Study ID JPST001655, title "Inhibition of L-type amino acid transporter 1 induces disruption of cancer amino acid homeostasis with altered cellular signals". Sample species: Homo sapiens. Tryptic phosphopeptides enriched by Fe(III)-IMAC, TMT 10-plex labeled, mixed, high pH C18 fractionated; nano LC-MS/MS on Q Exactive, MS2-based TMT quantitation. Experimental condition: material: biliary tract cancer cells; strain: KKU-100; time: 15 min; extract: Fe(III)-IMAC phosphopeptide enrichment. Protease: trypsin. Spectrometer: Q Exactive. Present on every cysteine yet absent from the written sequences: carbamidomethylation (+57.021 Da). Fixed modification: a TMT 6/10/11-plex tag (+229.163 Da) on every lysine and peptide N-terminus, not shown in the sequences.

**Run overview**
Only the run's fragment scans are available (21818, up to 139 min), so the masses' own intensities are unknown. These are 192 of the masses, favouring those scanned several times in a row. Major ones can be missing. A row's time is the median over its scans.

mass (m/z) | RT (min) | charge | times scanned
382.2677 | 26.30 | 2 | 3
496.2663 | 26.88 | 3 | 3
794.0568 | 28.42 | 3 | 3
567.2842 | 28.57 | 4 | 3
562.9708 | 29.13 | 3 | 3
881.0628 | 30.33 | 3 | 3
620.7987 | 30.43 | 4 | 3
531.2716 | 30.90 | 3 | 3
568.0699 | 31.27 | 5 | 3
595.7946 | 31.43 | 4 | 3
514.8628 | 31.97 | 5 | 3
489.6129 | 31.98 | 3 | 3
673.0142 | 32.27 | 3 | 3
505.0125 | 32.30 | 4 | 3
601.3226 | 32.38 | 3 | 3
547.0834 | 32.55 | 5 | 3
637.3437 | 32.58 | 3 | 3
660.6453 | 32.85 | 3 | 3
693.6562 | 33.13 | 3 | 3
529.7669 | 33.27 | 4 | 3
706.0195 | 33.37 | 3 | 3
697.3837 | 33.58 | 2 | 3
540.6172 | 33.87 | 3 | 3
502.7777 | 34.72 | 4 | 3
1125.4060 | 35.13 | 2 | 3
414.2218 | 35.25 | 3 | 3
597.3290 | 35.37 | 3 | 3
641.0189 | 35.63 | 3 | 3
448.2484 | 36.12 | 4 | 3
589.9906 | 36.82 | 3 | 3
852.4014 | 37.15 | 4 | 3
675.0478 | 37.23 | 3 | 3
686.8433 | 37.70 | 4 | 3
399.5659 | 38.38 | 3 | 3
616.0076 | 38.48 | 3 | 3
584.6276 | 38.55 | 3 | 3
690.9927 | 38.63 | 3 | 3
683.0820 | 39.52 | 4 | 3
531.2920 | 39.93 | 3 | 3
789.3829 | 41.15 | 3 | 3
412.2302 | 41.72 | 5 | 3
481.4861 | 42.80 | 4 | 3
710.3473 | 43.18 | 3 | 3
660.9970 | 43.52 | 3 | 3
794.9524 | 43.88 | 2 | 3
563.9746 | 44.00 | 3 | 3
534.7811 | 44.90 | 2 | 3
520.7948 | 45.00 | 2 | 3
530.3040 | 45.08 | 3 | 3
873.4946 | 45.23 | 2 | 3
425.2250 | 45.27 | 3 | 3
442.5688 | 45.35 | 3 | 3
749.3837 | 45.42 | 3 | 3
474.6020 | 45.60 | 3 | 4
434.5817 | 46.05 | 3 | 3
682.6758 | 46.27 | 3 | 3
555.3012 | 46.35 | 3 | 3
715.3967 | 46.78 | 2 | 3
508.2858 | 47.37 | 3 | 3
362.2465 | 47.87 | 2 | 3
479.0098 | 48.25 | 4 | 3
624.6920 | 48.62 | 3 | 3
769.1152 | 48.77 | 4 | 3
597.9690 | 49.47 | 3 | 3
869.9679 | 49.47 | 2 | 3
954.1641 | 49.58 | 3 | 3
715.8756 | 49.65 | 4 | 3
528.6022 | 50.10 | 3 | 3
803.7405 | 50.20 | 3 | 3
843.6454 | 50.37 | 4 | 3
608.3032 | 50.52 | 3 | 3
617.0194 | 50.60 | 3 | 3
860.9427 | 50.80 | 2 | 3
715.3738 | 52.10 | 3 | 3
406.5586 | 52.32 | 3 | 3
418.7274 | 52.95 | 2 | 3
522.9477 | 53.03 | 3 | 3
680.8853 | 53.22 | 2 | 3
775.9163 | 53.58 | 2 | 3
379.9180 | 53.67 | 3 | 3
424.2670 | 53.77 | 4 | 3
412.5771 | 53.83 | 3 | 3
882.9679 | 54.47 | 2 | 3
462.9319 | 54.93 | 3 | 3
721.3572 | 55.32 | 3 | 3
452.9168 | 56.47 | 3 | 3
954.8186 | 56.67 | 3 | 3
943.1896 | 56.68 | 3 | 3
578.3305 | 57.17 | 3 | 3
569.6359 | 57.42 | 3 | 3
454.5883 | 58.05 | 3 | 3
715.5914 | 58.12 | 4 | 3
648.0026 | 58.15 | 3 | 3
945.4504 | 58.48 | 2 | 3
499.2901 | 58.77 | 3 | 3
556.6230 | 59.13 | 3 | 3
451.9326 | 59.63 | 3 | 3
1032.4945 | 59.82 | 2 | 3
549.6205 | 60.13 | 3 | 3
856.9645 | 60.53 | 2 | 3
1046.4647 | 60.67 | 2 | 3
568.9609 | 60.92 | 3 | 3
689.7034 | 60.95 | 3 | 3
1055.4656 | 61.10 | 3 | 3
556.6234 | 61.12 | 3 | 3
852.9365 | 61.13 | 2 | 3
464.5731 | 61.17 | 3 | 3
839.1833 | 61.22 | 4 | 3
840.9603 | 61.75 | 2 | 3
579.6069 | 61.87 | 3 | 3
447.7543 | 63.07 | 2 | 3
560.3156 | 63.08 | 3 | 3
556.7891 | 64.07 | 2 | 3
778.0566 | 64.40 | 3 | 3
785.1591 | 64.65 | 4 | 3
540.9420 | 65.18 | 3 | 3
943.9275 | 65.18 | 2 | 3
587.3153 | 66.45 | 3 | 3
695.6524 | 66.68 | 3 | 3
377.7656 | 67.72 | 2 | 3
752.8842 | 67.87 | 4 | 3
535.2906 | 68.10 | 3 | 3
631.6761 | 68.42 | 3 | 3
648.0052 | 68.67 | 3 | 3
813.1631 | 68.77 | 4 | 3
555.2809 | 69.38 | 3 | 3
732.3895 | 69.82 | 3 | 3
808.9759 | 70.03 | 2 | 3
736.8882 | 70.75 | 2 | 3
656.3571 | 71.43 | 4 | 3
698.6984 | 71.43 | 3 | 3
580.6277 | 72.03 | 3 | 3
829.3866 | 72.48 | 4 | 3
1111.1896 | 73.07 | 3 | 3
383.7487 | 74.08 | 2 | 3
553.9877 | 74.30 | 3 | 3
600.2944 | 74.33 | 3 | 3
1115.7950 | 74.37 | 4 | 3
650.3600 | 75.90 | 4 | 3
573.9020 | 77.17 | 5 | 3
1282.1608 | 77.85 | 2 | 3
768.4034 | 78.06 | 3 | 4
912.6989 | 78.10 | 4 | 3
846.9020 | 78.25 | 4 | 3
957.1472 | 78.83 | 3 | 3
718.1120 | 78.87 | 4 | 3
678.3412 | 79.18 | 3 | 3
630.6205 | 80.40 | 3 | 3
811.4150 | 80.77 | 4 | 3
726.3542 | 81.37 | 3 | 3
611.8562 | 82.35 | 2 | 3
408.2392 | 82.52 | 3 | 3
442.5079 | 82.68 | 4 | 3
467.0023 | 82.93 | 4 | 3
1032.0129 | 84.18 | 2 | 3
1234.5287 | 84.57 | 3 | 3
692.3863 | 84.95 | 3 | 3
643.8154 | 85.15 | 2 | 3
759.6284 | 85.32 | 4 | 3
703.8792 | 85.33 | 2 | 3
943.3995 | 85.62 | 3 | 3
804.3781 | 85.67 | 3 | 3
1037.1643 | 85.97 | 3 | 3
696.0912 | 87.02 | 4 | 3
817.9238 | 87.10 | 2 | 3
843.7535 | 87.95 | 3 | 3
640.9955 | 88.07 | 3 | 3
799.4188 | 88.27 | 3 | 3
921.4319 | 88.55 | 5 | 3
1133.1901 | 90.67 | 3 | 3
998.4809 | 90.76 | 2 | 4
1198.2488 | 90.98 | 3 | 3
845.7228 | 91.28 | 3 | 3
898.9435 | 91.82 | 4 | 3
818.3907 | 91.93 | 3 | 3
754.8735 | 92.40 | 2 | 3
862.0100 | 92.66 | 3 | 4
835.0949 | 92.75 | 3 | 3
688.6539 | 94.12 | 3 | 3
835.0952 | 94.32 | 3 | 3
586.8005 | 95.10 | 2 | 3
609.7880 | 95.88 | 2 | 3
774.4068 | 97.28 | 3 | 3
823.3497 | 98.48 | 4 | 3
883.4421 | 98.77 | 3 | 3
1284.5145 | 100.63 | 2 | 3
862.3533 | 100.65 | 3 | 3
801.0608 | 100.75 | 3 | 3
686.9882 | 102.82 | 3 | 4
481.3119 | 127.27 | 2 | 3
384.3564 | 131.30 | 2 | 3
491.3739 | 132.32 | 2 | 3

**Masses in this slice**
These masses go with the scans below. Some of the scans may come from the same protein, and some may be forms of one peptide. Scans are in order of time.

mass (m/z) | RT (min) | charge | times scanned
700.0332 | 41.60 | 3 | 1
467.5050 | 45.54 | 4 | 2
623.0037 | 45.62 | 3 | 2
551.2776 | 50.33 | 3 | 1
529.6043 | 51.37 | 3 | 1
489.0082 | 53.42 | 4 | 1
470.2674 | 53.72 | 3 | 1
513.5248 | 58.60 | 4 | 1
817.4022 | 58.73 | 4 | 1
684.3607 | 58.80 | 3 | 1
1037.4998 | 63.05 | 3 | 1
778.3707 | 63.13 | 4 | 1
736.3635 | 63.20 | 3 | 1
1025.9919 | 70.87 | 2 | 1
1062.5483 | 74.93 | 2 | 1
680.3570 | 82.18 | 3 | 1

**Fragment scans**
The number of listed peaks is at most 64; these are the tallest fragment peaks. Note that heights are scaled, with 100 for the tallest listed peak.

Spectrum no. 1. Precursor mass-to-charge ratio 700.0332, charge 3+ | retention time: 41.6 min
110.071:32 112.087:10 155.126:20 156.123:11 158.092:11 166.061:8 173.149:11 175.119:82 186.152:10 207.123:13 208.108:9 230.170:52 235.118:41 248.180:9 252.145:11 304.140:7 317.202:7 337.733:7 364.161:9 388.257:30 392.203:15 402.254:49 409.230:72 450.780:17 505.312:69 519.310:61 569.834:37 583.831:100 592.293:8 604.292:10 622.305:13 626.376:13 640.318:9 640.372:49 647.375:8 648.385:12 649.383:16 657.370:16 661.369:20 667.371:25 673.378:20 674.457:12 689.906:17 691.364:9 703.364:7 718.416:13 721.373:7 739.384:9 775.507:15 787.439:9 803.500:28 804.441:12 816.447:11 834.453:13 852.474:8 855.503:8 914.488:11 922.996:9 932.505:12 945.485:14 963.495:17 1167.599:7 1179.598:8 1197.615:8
Best match: SKEPHELVGSS[Phospho]PHR
Confidence: probable, 90%
Other candidates: SKEPHELVGS[Phospho]SPHR [unlikely, 10%]
Protein: GON-4-like protein (GON4L, Q3T8J9)
Fragment matches under the best match: 110.071 H immonium, 112.087 R-NH3 immonium, 158.092 y1-NH3, 175.119 y1, 207.123 PH-CO internal, 230.170 tag ion, 235.118 PH internal, 317.202 b1, 337.733 b2^2, 364.161 EPH internal, 392.203 y3-NH3, 402.254 b3^2, 409.230 y3, 450.780 b4^2, 519.310 b5^2, 583.831 b6^2, 622.305 y6-H3PO4, 640.372 b7^2, 667.371 p-H3PO4^3, 674.457 b2, 689.906 b8^2, 718.416 b9^2, 721.373 y7-H3PO4, 775.507 a3, 803.500 b3, 834.453 y8-H3PO4, 963.495 y9-H3PO4, 1197.615 y11-H3PO4

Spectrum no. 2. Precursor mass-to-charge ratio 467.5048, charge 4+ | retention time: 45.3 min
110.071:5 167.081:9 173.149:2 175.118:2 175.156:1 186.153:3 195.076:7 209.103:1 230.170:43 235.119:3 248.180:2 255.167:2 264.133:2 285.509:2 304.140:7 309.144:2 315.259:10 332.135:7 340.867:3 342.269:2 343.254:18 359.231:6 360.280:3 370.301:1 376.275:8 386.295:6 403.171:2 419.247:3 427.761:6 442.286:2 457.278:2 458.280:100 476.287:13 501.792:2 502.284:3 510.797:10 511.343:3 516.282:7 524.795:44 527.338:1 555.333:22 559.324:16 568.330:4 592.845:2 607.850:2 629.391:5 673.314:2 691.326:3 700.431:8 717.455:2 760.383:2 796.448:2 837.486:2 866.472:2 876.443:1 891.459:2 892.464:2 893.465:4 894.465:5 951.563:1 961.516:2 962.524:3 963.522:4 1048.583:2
Best match: LDPPPS[Phospho]PHANRK
Confidence: confident, 99%
Protein: Arf-GAP with GTPase, ANK repeat and PH domain-containing protein 1 (AGAP1, Q9UPQ3)
Fragment matches: 110.071 H immonium, 209.103 HA internal, 230.170 tag ion, 235.119 PH internal, 285.509 y5^3, 315.259 a1, 343.254 b1, 359.231 y4^2, 376.275 y1, 419.247 y5-NH3^2, 427.761 y5^2, 458.280 b2, 476.287 y6^2, 510.797 y7-H3PO4^2, 527.338 a3, 555.333 b3, 559.324 y8-H3PO4^2, 607.850 y9-H3PO4^2, 629.391 y3-NH3, 700.431 y4-NH3, 717.455 y4, 837.486 y5-NH3, 951.563 y6

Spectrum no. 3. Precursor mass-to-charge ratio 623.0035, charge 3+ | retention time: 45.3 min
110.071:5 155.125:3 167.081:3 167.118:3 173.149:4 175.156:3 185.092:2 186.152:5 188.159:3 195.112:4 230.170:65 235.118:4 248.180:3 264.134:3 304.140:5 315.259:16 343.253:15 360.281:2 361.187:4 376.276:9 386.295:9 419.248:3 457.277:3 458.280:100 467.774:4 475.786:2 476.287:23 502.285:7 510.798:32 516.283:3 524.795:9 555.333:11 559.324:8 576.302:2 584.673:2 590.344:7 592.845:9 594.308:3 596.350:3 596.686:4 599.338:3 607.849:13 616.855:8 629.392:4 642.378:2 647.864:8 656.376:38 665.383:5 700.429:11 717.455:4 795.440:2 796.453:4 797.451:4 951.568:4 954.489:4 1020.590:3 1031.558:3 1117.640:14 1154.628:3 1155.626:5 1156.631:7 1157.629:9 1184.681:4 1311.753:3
Same neutral mass as scan 2, at another charge and at about the same time. Shared peaks include that scan's b1, b2, b3, y1, y4, y6 and y6^2.
Best match: LDPPPS[Phospho]PHANRK
Confidence: confident, 99%
Protein: Arf-GAP with GTPase, ANK repeat and PH domain-containing protein 1 (AGAP1, Q9UPQ3)
Fragment matches: 110.071 H immonium, 167.118 PP-CO internal, 195.112 PP internal, 230.170 tag ion, 235.118 PH internal, 315.259 a1, 343.253 b1, 376.276 y1, 419.248 y5-NH3^2, 458.280 b2, 467.774 y6-NH3^2, 476.287 y6^2, 510.798 y7-H3PO4^2, 555.333 b3, 559.324 y8-H3PO4^2, 576.302 PHANR internal, 590.344 p-H3PO4^3, 607.849 y9-H3PO4^2, 629.392 y3-NH3, 656.376 y10-H3PO4^2, 700.429 y4-NH3, 717.455 y4, 951.568 y6, 1020.590 y7-H3PO4, 1117.640 y8-H3PO4, 1311.753 y10-H3PO4

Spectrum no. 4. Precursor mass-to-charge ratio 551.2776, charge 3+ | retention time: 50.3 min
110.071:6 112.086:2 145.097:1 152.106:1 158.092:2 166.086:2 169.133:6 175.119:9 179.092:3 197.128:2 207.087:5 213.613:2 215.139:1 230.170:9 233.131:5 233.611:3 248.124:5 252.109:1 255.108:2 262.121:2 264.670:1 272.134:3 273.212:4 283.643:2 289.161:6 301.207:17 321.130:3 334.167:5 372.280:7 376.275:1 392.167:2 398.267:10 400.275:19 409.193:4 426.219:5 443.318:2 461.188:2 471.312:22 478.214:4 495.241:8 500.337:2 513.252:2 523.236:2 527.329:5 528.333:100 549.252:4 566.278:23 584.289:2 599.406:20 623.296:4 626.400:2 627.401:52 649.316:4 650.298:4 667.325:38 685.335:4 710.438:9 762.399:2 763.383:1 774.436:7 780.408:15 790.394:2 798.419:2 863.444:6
Best match: AVAGVM[Oxidation]ITAS[Phospho]HNR
Confidence: probable, 90%
Other candidates: AVAGVM[Oxidation]IT[Phospho]ASHNR [unlikely, 10%]
Protein: Glucose 1,6-bisphosphate synthase (PGM2L1, Q6PCE3)
Fragment matches under the best match: 110.071 H immonium, 112.086 R-NH3 immonium, 158.092 y1-NH3, 175.119 y1, 197.128 IT-H2O internal, 213.613 y3^2, 215.139 IT internal, 230.170 tag ion, 248.124 y4-H3PO4^2, 252.109 HN internal, 272.134 y2-NH3, 273.212 a1, 283.643 y5-H3PO4^2, 289.161 y2, 301.207 b1, 334.167 y6-H3PO4^2, 372.280 a2, 400.275 b2, 409.193 y3-NH3, 426.219 y3, 443.318 a3, 471.312 b3, 495.241 y4-H3PO4, 500.337 a4, 528.333 b4, 566.278 y5-H3PO4, 599.406 a5, 627.401 b5, 667.325 y6-H3PO4, 710.438 b6-CH4SO, 774.436 b6, 780.408 y7-H3PO4

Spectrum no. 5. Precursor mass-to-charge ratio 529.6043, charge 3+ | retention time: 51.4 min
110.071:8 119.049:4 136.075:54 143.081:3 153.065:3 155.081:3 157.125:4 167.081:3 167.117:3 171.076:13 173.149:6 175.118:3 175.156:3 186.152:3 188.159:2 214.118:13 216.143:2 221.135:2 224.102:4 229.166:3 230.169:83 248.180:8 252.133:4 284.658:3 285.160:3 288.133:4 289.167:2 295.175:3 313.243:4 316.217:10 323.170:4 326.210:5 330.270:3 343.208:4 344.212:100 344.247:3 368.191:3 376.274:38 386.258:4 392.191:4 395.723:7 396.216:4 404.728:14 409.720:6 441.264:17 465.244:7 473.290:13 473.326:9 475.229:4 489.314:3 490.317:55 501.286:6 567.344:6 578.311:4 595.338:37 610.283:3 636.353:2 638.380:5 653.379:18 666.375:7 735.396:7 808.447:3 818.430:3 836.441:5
Best match: NPPGAS[Phospho]TYNK
Confidence: probable, 90%
Other candidates: NPPGAST[Phospho]YNK [unlikely, 5%]
Protein: Heterogeneous nuclear ribonucleoprotein U-like protein 1 (HNRNPUL1, Q9BUJ2)
Fragment matches under the best match: 136.075 Y immonium, 155.081 PG internal, 230.169 tag ion, 252.133 PPG internal, 316.217 a1, 323.170 PPGA internal, 344.212 b1, 376.274 y1, 441.264 b2, 473.290 y2-NH3, 490.317 y2, 567.344 a4, 578.311 b4-NH3, 595.338 b4, 636.353 y3-NH3, 638.380 a5, 653.379 y3, 666.375 b5, 735.396 b6-H3PO4, 836.441 b7-H3PO4

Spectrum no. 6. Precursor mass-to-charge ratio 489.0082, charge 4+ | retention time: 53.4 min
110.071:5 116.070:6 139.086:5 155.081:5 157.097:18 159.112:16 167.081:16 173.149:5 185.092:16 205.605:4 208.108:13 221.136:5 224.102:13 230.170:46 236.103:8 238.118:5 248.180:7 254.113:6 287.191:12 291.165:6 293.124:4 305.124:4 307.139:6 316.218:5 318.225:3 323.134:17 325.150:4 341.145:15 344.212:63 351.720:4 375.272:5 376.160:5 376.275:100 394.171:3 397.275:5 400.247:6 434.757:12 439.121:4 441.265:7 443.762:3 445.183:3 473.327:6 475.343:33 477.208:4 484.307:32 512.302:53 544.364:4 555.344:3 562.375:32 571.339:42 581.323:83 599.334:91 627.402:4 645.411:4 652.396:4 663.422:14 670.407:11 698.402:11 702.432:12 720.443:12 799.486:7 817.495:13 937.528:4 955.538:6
Best match: GGPASVPSSS[Phospho]PGTSVK
Confidence: probable, 90%
Protein: Cytoplasmic dynein 1 light intermediate chain 2 (DYNC1LI2, O43237)
Fragment matches: 155.081 GP internal, 157.097 PS-CO internal, 167.081 PS-H2O internal, 185.092 PS internal, 230.170 tag ion, 287.191 b1, 316.218 a2, 344.212 b2, 351.720 y5-H2O^2, 376.275 y1, 400.247 y6-H2O^2, 439.121 PSSS[Phospho] internal, 441.265 b3, 443.762 y7-H3PO4^2, 475.343 y2, 484.307 a4, 512.302 b4, 544.364 y3-H2O, 562.375 y3, 571.339 a5, 581.323 b5-H2O, 599.334 b5, 645.411 y4-H2O, 663.422 y4, 670.407 a6, 698.402 b6, 702.432 y5-H2O, 720.443 y5, 799.486 y6-H2O, 817.495 y6

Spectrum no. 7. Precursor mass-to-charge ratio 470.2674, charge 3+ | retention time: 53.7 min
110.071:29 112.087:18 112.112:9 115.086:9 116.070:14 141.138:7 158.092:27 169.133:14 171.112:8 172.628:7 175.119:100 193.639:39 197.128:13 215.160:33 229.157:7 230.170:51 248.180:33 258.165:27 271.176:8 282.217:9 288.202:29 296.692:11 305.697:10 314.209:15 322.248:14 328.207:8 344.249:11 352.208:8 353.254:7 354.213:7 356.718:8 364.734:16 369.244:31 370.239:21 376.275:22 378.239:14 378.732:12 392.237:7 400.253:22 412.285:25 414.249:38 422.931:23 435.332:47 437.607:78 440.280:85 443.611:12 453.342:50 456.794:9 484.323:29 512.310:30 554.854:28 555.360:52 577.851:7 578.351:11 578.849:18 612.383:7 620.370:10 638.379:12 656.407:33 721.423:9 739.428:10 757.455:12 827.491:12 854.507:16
Best match: RAPTTALT[Phospho]LR
Confidence: confident, 99%
Protein: SH3 and multiple ankyrin repeat domains protein 2 (SHANK2, Q9UPX8)
Fragment matches: 112.087 R-NH3 immonium, 158.092 y1-NH3, 175.119 y1, 193.639 b1^2, 229.157 b2^2, 230.170 tag ion, 271.176 y2-NH3, 288.202 y2, 328.207 b4^2, 378.732 b5^2, 414.249 b6^2, 437.607 p-H3PO4^3, 440.280 b2-NH3, 484.323 y4-H3PO4, 512.310 b8-H3PO4^2, 555.360 y5-H3PO4, 638.379 b4-NH3, 656.407 y6-H3PO4, 739.428 b5-NH3, 757.455 y7-H3PO4, 827.491 b6, 854.507 y8-H3PO4

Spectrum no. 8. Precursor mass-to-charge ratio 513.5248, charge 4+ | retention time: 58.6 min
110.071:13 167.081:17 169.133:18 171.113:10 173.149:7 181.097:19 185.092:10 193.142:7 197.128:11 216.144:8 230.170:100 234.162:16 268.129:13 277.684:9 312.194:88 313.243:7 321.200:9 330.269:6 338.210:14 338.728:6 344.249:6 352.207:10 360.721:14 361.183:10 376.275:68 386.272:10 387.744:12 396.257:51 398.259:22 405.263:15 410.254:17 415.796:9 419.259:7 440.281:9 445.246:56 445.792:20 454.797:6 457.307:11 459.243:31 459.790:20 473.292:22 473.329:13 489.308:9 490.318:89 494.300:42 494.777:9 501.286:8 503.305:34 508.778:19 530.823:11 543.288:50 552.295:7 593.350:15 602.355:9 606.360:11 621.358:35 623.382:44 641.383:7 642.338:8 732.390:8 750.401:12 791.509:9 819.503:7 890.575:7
Best match: RAPS[Phospho]PVVSPTEMNK
Confidence: confident, 99%
Protein: SH3 and multiple ankyrin repeat domains protein 2 (SHANK2, Q9UPX8)
Fragment matches: 167.081 SP-H2O internal, 169.133 PV-CO internal, 185.092 SP internal, 197.128 PV internal, 230.170 tag ion, 277.684 b3^2, 312.194 b4-H3PO4^2, 360.721 b5-H3PO4^2, 361.183 b4^2, 376.275 y1, 386.272 b1, 410.254 b6-H3PO4^2, 440.281 b2-NH3, 457.307 b2, 459.243 b6^2, 459.790 b7-H3PO4^2, 473.292 y2-NH3, 490.318 y2, 503.305 b8-H3PO4^2, 508.778 b7^2, 543.288 b8-H2O^2, 552.295 b8^2, 602.355 b10-H3PO4^2, 621.358 y3, 623.382 b4-H3PO4, 642.338 b10-H2O^2, 732.390 y4-H2O, 750.401 y4, 819.503 b6-H3PO4

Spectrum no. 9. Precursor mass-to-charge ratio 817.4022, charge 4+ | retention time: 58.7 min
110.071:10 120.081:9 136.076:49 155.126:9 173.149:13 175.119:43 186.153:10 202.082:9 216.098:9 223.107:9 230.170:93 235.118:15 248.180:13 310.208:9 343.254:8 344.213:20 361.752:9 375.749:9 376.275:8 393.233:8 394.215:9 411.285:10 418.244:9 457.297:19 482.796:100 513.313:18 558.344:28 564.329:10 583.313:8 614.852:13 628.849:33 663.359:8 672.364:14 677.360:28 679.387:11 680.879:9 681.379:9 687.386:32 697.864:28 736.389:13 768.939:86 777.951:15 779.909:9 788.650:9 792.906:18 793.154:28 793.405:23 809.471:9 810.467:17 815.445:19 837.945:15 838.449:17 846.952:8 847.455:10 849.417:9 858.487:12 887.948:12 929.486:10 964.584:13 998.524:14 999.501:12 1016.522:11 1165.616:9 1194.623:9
Best match: YKVDYESQSTDTQNFS[Phospho]SESKR
Confidence: likely, 75%
Other candidates: YKVDYESQSTDTQNFSS[Phospho]ESKR [unlikely, 20%]
Protein: Insulin-like growth factor-binding protein 3 (IGFBP3, P17936)
Fragment matches under the best match: 120.081 F immonium, 136.076 Y immonium, 175.119 y1, 230.170 tag ion, 310.208 y3^2, 375.749 b2^2, 393.233 b1, 418.244 y5^2, 482.796 b4^2, 564.329 b5^2, 583.313 y8-H3PO4^2, 628.849 b6^2, 663.359 b7-H2O^2, 672.364 b7^2, 697.864 y10-H3PO4^2, 736.389 b8^2, 779.909 b9^2, 792.906 p-H3PO4^4, 793.154 p-H3PO4^4 13C, 793.405 p-H3PO4^4 13C2, 849.417 y13-H3PO4^2, 887.948 b11^2, 964.584 b4, 1165.616 y8-H3PO4

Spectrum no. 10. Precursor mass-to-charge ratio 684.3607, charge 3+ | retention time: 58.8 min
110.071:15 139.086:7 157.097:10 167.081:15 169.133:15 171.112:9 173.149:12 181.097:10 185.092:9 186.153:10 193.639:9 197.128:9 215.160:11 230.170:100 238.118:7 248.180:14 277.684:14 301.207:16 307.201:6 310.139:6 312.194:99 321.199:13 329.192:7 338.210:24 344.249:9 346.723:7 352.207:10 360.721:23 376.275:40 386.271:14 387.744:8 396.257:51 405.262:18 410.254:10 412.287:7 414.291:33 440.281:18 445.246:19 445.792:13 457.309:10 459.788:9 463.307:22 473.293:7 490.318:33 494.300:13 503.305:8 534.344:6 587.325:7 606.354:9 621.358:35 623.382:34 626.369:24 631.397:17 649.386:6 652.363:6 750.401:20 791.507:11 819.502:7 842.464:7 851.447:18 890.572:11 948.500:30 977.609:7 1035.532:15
The same neutral mass as scan 8, in a different charge state and at about the same time. Shared peaks include scan 8's b1, b2, b3^2, y1, y2, y3 and y4.
Best match: RAPS[Phospho]PVVSPTEMNK
Confidence: confident, 99%
Protein: SH3 and multiple ankyrin repeat domains protein 2 (SHANK2, Q9UPX8)
Fragment matches: 157.097 SP-CO internal, 167.081 SP-H2O internal, 169.133 PV-CO internal, 185.092 SP internal, 193.639 b1^2, 197.128 PV internal, 230.170 tag ion, 277.684 b3^2, 312.194 b4-H3PO4^2, 360.721 b5-H3PO4^2, 376.275 y1, 386.271 b1, 410.254 b6-H3PO4^2, 440.281 b2-NH3, 457.309 b2, 459.788 b7-H3PO4^2, 473.293 y2-NH3, 490.318 y2, 503.305 b8-H3PO4^2, 621.358 y3, 623.382 b4-H3PO4, 750.401 y4, 819.502 b6-H3PO4, 851.447 y5, 948.500 y6, 1035.532 y7

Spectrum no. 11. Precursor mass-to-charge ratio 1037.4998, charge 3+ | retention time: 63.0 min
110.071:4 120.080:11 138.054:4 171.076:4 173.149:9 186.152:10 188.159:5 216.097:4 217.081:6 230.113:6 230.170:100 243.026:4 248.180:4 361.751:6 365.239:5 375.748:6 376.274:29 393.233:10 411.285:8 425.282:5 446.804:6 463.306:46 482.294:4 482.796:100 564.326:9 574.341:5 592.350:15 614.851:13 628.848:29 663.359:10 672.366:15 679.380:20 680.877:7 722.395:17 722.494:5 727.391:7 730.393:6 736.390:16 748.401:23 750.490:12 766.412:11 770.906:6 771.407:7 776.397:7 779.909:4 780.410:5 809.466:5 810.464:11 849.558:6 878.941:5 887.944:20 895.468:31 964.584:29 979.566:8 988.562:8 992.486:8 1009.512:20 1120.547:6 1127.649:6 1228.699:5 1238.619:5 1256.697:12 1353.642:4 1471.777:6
Best match: YKVDYESQSTDTQNFS[Phospho]SESK
Confidence: probable, 95%
Protein: Insulin-like growth factor-binding protein 3 (IGFBP3, P17936)
Fragment matches: 120.080 F immonium, 216.097 SQ internal, 217.081 ES internal, 230.113 TQ internal, 230.170 tag ion, 365.239 a1, 375.748 b2^2, 376.274 y1, 393.233 b1, 425.282 b3^2, 463.306 y2, 482.796 b4^2, 564.326 b5^2, 574.341 y3-H2O, 592.350 y3, 628.848 b6^2, 663.359 b7-H2O^2, 672.366 b7^2, 679.380 y4, 722.494 a2, 727.391 b8-H2O^2, 736.390 b8^2, 748.401 y5-H3PO4, 750.490 b2, 770.906 b9-H2O^2, 771.407 b9-H2O^2 13C, 779.909 b9^2, 780.410 b9^2 13C, 849.558 b3, 878.941 b11-H2O^2, 887.944 b11^2, 895.468 y6-H3PO4, 964.584 b4, 1009.512 y7-H3PO4, 1127.649 b5, 1228.699 a6, 1238.619 y9-H3PO4, 1256.697 b6, 1353.642 y10-H3PO4, 1471.777 b8

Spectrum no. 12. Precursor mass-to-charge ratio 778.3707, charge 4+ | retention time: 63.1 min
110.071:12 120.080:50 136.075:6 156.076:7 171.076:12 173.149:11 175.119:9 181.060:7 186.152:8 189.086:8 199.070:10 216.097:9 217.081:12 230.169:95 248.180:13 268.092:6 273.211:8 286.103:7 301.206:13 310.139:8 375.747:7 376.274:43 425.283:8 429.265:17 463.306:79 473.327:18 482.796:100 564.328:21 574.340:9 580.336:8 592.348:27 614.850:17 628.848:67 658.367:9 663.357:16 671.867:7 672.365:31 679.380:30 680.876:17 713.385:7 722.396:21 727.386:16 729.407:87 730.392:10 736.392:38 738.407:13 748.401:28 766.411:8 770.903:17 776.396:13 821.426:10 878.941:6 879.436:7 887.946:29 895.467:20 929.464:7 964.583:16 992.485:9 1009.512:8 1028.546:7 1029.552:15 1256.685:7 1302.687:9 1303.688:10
Best match: YKVDYES[Phospho]QSTDTQNFSSESK
Confidence: possible, 40%
Other candidates: YKVDYESQS[Phospho]TDTQNFSSESK [possible, 40%]; none of these [unlikely, 20%]
Protein: Insulin-like growth factor-binding protein 3 (IGFBP3, P17936), if the peptide is right
Fragment matches under the best match: 120.080 F immonium, 136.075 Y immonium, 171.076 ST-H2O internal, 189.086 ST internal, 199.070 TD-H2O internal, 216.097 QS internal, 217.081 TD internal, 230.169 tag ion, 375.747 b2^2, 376.274 y1, 425.283 b3^2, 463.306 y2, 482.796 b4^2, 564.328 b5^2, 574.340 y3-H2O, 592.348 y3, 628.848 b6^2, 663.357 b7-H3PO4^2, 679.380 y4, 727.386 b8-H3PO4^2, 748.401 y5-H2O, 766.411 y5, 770.903 b9-H3PO4^2, 821.426 b10-H3PO4^2, 878.941 b11-H3PO4^2, 879.436 b11-H3PO4^2 13C, 895.467 y6-H2O, 929.464 b12-H3PO4^2, 964.583 b4, 1009.512 y7-H2O, 1256.685 b6

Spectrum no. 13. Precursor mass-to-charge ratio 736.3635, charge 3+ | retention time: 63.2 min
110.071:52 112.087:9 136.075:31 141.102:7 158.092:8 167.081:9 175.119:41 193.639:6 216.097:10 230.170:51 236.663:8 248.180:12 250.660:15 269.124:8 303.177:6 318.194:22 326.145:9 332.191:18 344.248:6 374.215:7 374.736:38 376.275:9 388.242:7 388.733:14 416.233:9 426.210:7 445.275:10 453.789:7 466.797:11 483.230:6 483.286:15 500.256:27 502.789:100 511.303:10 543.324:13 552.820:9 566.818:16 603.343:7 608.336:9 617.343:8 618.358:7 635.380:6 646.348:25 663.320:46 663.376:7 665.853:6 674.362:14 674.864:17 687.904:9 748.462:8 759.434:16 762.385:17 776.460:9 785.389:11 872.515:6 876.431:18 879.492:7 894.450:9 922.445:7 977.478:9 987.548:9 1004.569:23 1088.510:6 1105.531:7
Best match: RNYILDQTNVYGS[Phospho]AQR
Confidence: confident, 99%
Protein: Heterogeneous nuclear ribonucleoprotein U-like protein 1 (HNRNPUL1, Q9BUJ2)
Fragment matches: 112.087 R-NH3 immonium, 136.075 Y immonium, 158.092 y1-NH3, 175.119 y1, 193.639 b1^2, 216.097 TN internal, 230.170 tag ion, 250.660 b2^2, 303.177 y2, 332.191 b3^2, 374.215 y3, 388.733 b4^2, 445.275 b5^2, 483.286 b2-NH3, 500.256 y5-H3PO4, 502.789 b6^2, 566.818 b7^2, 608.336 b8-H2O^2, 617.343 b8^2, 635.380 a3, 646.348 b3-NH3, 663.320 y6-H3PO4, 663.376 b3, 665.853 b9-NH3^2, 674.362 b9^2, 674.864 b9^2 13C, 748.462 a4, 759.434 b4-NH3, 762.385 y7-H3PO4, 776.460 b4, 872.515 b5-NH3, 876.431 y8-H3PO4, 977.478 y9-H3PO4, 987.548 b6-NH3, 1004.569 b6, 1105.531 y10-H3PO4

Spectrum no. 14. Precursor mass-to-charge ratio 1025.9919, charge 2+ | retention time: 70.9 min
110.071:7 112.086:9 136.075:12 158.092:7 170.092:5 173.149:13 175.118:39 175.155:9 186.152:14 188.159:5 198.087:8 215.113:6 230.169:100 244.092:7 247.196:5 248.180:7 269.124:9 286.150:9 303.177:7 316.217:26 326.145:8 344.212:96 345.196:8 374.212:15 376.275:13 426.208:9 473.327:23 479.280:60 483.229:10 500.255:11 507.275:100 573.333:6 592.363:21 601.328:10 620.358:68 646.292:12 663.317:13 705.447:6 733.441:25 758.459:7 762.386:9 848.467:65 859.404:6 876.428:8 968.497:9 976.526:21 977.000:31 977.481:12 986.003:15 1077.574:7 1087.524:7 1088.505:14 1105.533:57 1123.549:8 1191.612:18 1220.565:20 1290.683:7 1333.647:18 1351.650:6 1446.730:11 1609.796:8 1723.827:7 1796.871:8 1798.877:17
Relative to scan 13, the neutral mass is about 156.10 Da lighter. The peaks in common include that scan's y1, y2 and y3. Shifted by that mass: that scan's b3 to 507.275 (b2 here), b4 to 620.358 (b3 here), b6 to 848.467 (b5 here).
Best match: NYILDQTNVYGS[Phospho]AQR
Confidence: confident, 99%
Protein: Heterogeneous nuclear ribonucleoprotein U-like protein 1 (HNRNPUL1, Q9BUJ2)
Fragment matches: 112.086 R-NH3 immonium, 136.075 Y immonium, 158.092 y1-NH3, 175.118 y1, 230.169 tag ion, 244.092 DQ internal, 286.150 y2-NH3, 303.177 y2, 316.217 a1, 344.212 b1, 374.212 y3, 479.280 a2, 500.255 y5-H3PO4, 507.275 b2, 592.363 a3, 620.358 b3, 663.317 y6-H3PO4, 705.447 a4, 733.441 b4, 762.386 y7-H3PO4, 848.467 b5, 876.428 y8-H3PO4, 976.526 b6, 977.000 p-H3PO4^2, 977.481 y9-H3PO4, 1077.574 b7, 1105.533 y10-H3PO4, 1191.612 b8, 1220.565 y11-H3PO4, 1290.683 b9, 1333.647 y12-H3PO4, 1446.730 y13-H3PO4, 1609.796 y14-H3PO4

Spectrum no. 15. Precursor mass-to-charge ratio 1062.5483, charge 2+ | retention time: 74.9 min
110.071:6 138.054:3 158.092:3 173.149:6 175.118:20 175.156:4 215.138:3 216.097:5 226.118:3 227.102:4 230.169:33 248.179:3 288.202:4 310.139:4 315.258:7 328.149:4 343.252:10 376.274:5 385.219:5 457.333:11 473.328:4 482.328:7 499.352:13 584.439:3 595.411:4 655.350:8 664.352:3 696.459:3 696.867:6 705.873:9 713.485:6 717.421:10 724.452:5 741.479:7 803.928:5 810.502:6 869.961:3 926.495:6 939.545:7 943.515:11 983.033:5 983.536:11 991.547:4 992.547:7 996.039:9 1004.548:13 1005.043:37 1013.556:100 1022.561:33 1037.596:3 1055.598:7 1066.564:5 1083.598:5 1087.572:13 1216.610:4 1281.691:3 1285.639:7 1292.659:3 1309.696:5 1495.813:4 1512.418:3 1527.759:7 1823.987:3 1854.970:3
Best match: LRLES[Phospho]EGSPETLTNLR
Confidence: confident, 99%
Protein: Very-long-chain (3R)-3-hydroxyacyl-CoA dehydratase 3 (HACD3, Q9P035)
Fragment matches: 158.092 y1-NH3, 175.118 y1, 215.138 TL internal, 216.097 TN internal, 227.102 PE internal, 230.169 tag ion, 288.202 y2, 310.139 PET-H2O internal, 315.258 a1, 328.149 PET internal, 343.252 b1, 385.219 y3-NH3, 482.328 b2-NH3, 499.352 b2, 584.439 a3, 595.411 b3-NH3, 655.350 b10-H3PO4^2, 705.873 b11-H3PO4^2, 713.485 a4, 717.421 y6, 724.452 b4-NH3, 741.479 b4, 810.502 b5-H3PO4, 869.961 b14-H3PO4^2, 926.495 y8-NH3, 939.545 b6-H3PO4, 943.515 y8, 1013.556 p-H3PO4^2, 1083.598 b8-H3PO4, 1087.572 y10, 1216.610 y11, 1285.639 y12-H3PO4, 1309.696 b10-H3PO4, 1527.759 y14-H3PO4

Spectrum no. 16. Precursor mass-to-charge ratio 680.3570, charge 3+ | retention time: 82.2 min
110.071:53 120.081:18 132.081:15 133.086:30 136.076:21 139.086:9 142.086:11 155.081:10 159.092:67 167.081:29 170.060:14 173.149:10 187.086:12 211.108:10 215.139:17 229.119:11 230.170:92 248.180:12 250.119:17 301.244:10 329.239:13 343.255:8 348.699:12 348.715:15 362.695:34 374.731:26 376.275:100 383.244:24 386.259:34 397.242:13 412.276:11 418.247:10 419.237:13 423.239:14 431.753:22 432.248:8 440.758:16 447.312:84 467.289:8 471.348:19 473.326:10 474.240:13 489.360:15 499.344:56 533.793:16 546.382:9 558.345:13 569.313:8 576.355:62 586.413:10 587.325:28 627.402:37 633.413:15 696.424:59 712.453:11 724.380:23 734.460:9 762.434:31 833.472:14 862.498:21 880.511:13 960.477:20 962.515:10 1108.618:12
Best match: VGLQS[Phospho]PSVEAWEAK
Confidence: confident, 99%
Protein: Cullin-9 (CUL9, Q8IWT3)
Fragment matches: 159.092 W immonium, 211.108 VE-H2O internal, 229.119 VE internal, 230.170 tag ion, 301.244 a1, 329.239 b1, 376.275 y1, 386.259 b2, 447.312 y2, 471.348 a3, 499.344 b3, 558.345 y3-H2O, 576.355 y3, 627.402 b4, 696.424 b5-H3PO4, 762.434 y4, 833.472 y5, 880.511 b7-H3PO4, 960.477 b7-H2O, 962.515 y6, 1108.618 b9-H3PO4

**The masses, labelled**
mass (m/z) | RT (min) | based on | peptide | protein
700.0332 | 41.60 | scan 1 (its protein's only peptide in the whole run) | SKEPHELVGSS[Phospho]PHR (site uncertain) | GON4L (rests on one peptide)
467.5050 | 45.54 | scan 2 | LDPPPS[Phospho]PHANRK | AGAP1
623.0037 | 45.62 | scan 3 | LDPPPS[Phospho]PHANRK | AGAP1
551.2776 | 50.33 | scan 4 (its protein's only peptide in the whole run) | AVAGVM[Oxidation]ITAS[Phospho]HNR (site uncertain) | PGM2L1 (rests on one peptide)
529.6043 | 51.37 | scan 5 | NPPGAS[Phospho]TYNK (site uncertain) | HNRNPUL1
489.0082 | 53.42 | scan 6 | GGPASVPSSS[Phospho]PGTSVK | DYNC1LI2
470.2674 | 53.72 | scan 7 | RAPTTALT[Phospho]LR | SHANK2
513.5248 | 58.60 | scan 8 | RAPS[Phospho]PVVSPTEMNK | SHANK2
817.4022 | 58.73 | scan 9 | YKVDYESQSTDTQNFS[Phospho]SESKR (site uncertain) | IGFBP3
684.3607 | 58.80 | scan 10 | RAPS[Phospho]PVVSPTEMNK | SHANK2
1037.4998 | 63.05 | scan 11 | YKVDYESQSTDTQNFS[Phospho]SESK | IGFBP3
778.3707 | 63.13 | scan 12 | YKVDYES[Phospho]QSTDTQNFSSESK (only a guess) | IGFBP3, if the peptide is right
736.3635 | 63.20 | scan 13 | RNYILDQTNVYGS[Phospho]AQR | HNRNPUL1
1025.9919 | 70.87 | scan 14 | NYILDQTNVYGS[Phospho]AQR | HNRNPUL1
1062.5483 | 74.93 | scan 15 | LRLES[Phospho]EGSPETLTNLR | HACD3
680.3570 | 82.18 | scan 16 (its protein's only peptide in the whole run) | VGLQS[Phospho]PSVEAWEAK | CUL9 (rests on one peptide)

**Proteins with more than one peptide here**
- Scans 5, 13 and 14: 3 peptides of Heterogeneous nuclear ribonucleoprotein U-like protein 1 (HNRNPUL1, Q9BUJ2). These scans cover residues 500-515 and 722-731 of its 856 residues.
- Scans 7, 8 and 10: 2 peptides of SH3 and multiple ankyrin repeat domains protein 2 (SHANK2, Q9UPX8). These scans cover residues 739-748 and 1706-1719 of its 1849 residues.
- Scans 9 and 11: 2 peptides of Insulin-like growth factor-binding protein 3 (IGFBP3, P17936). These scans cover residues 186-206 of its 291 residues. Scan 12 may belong here too.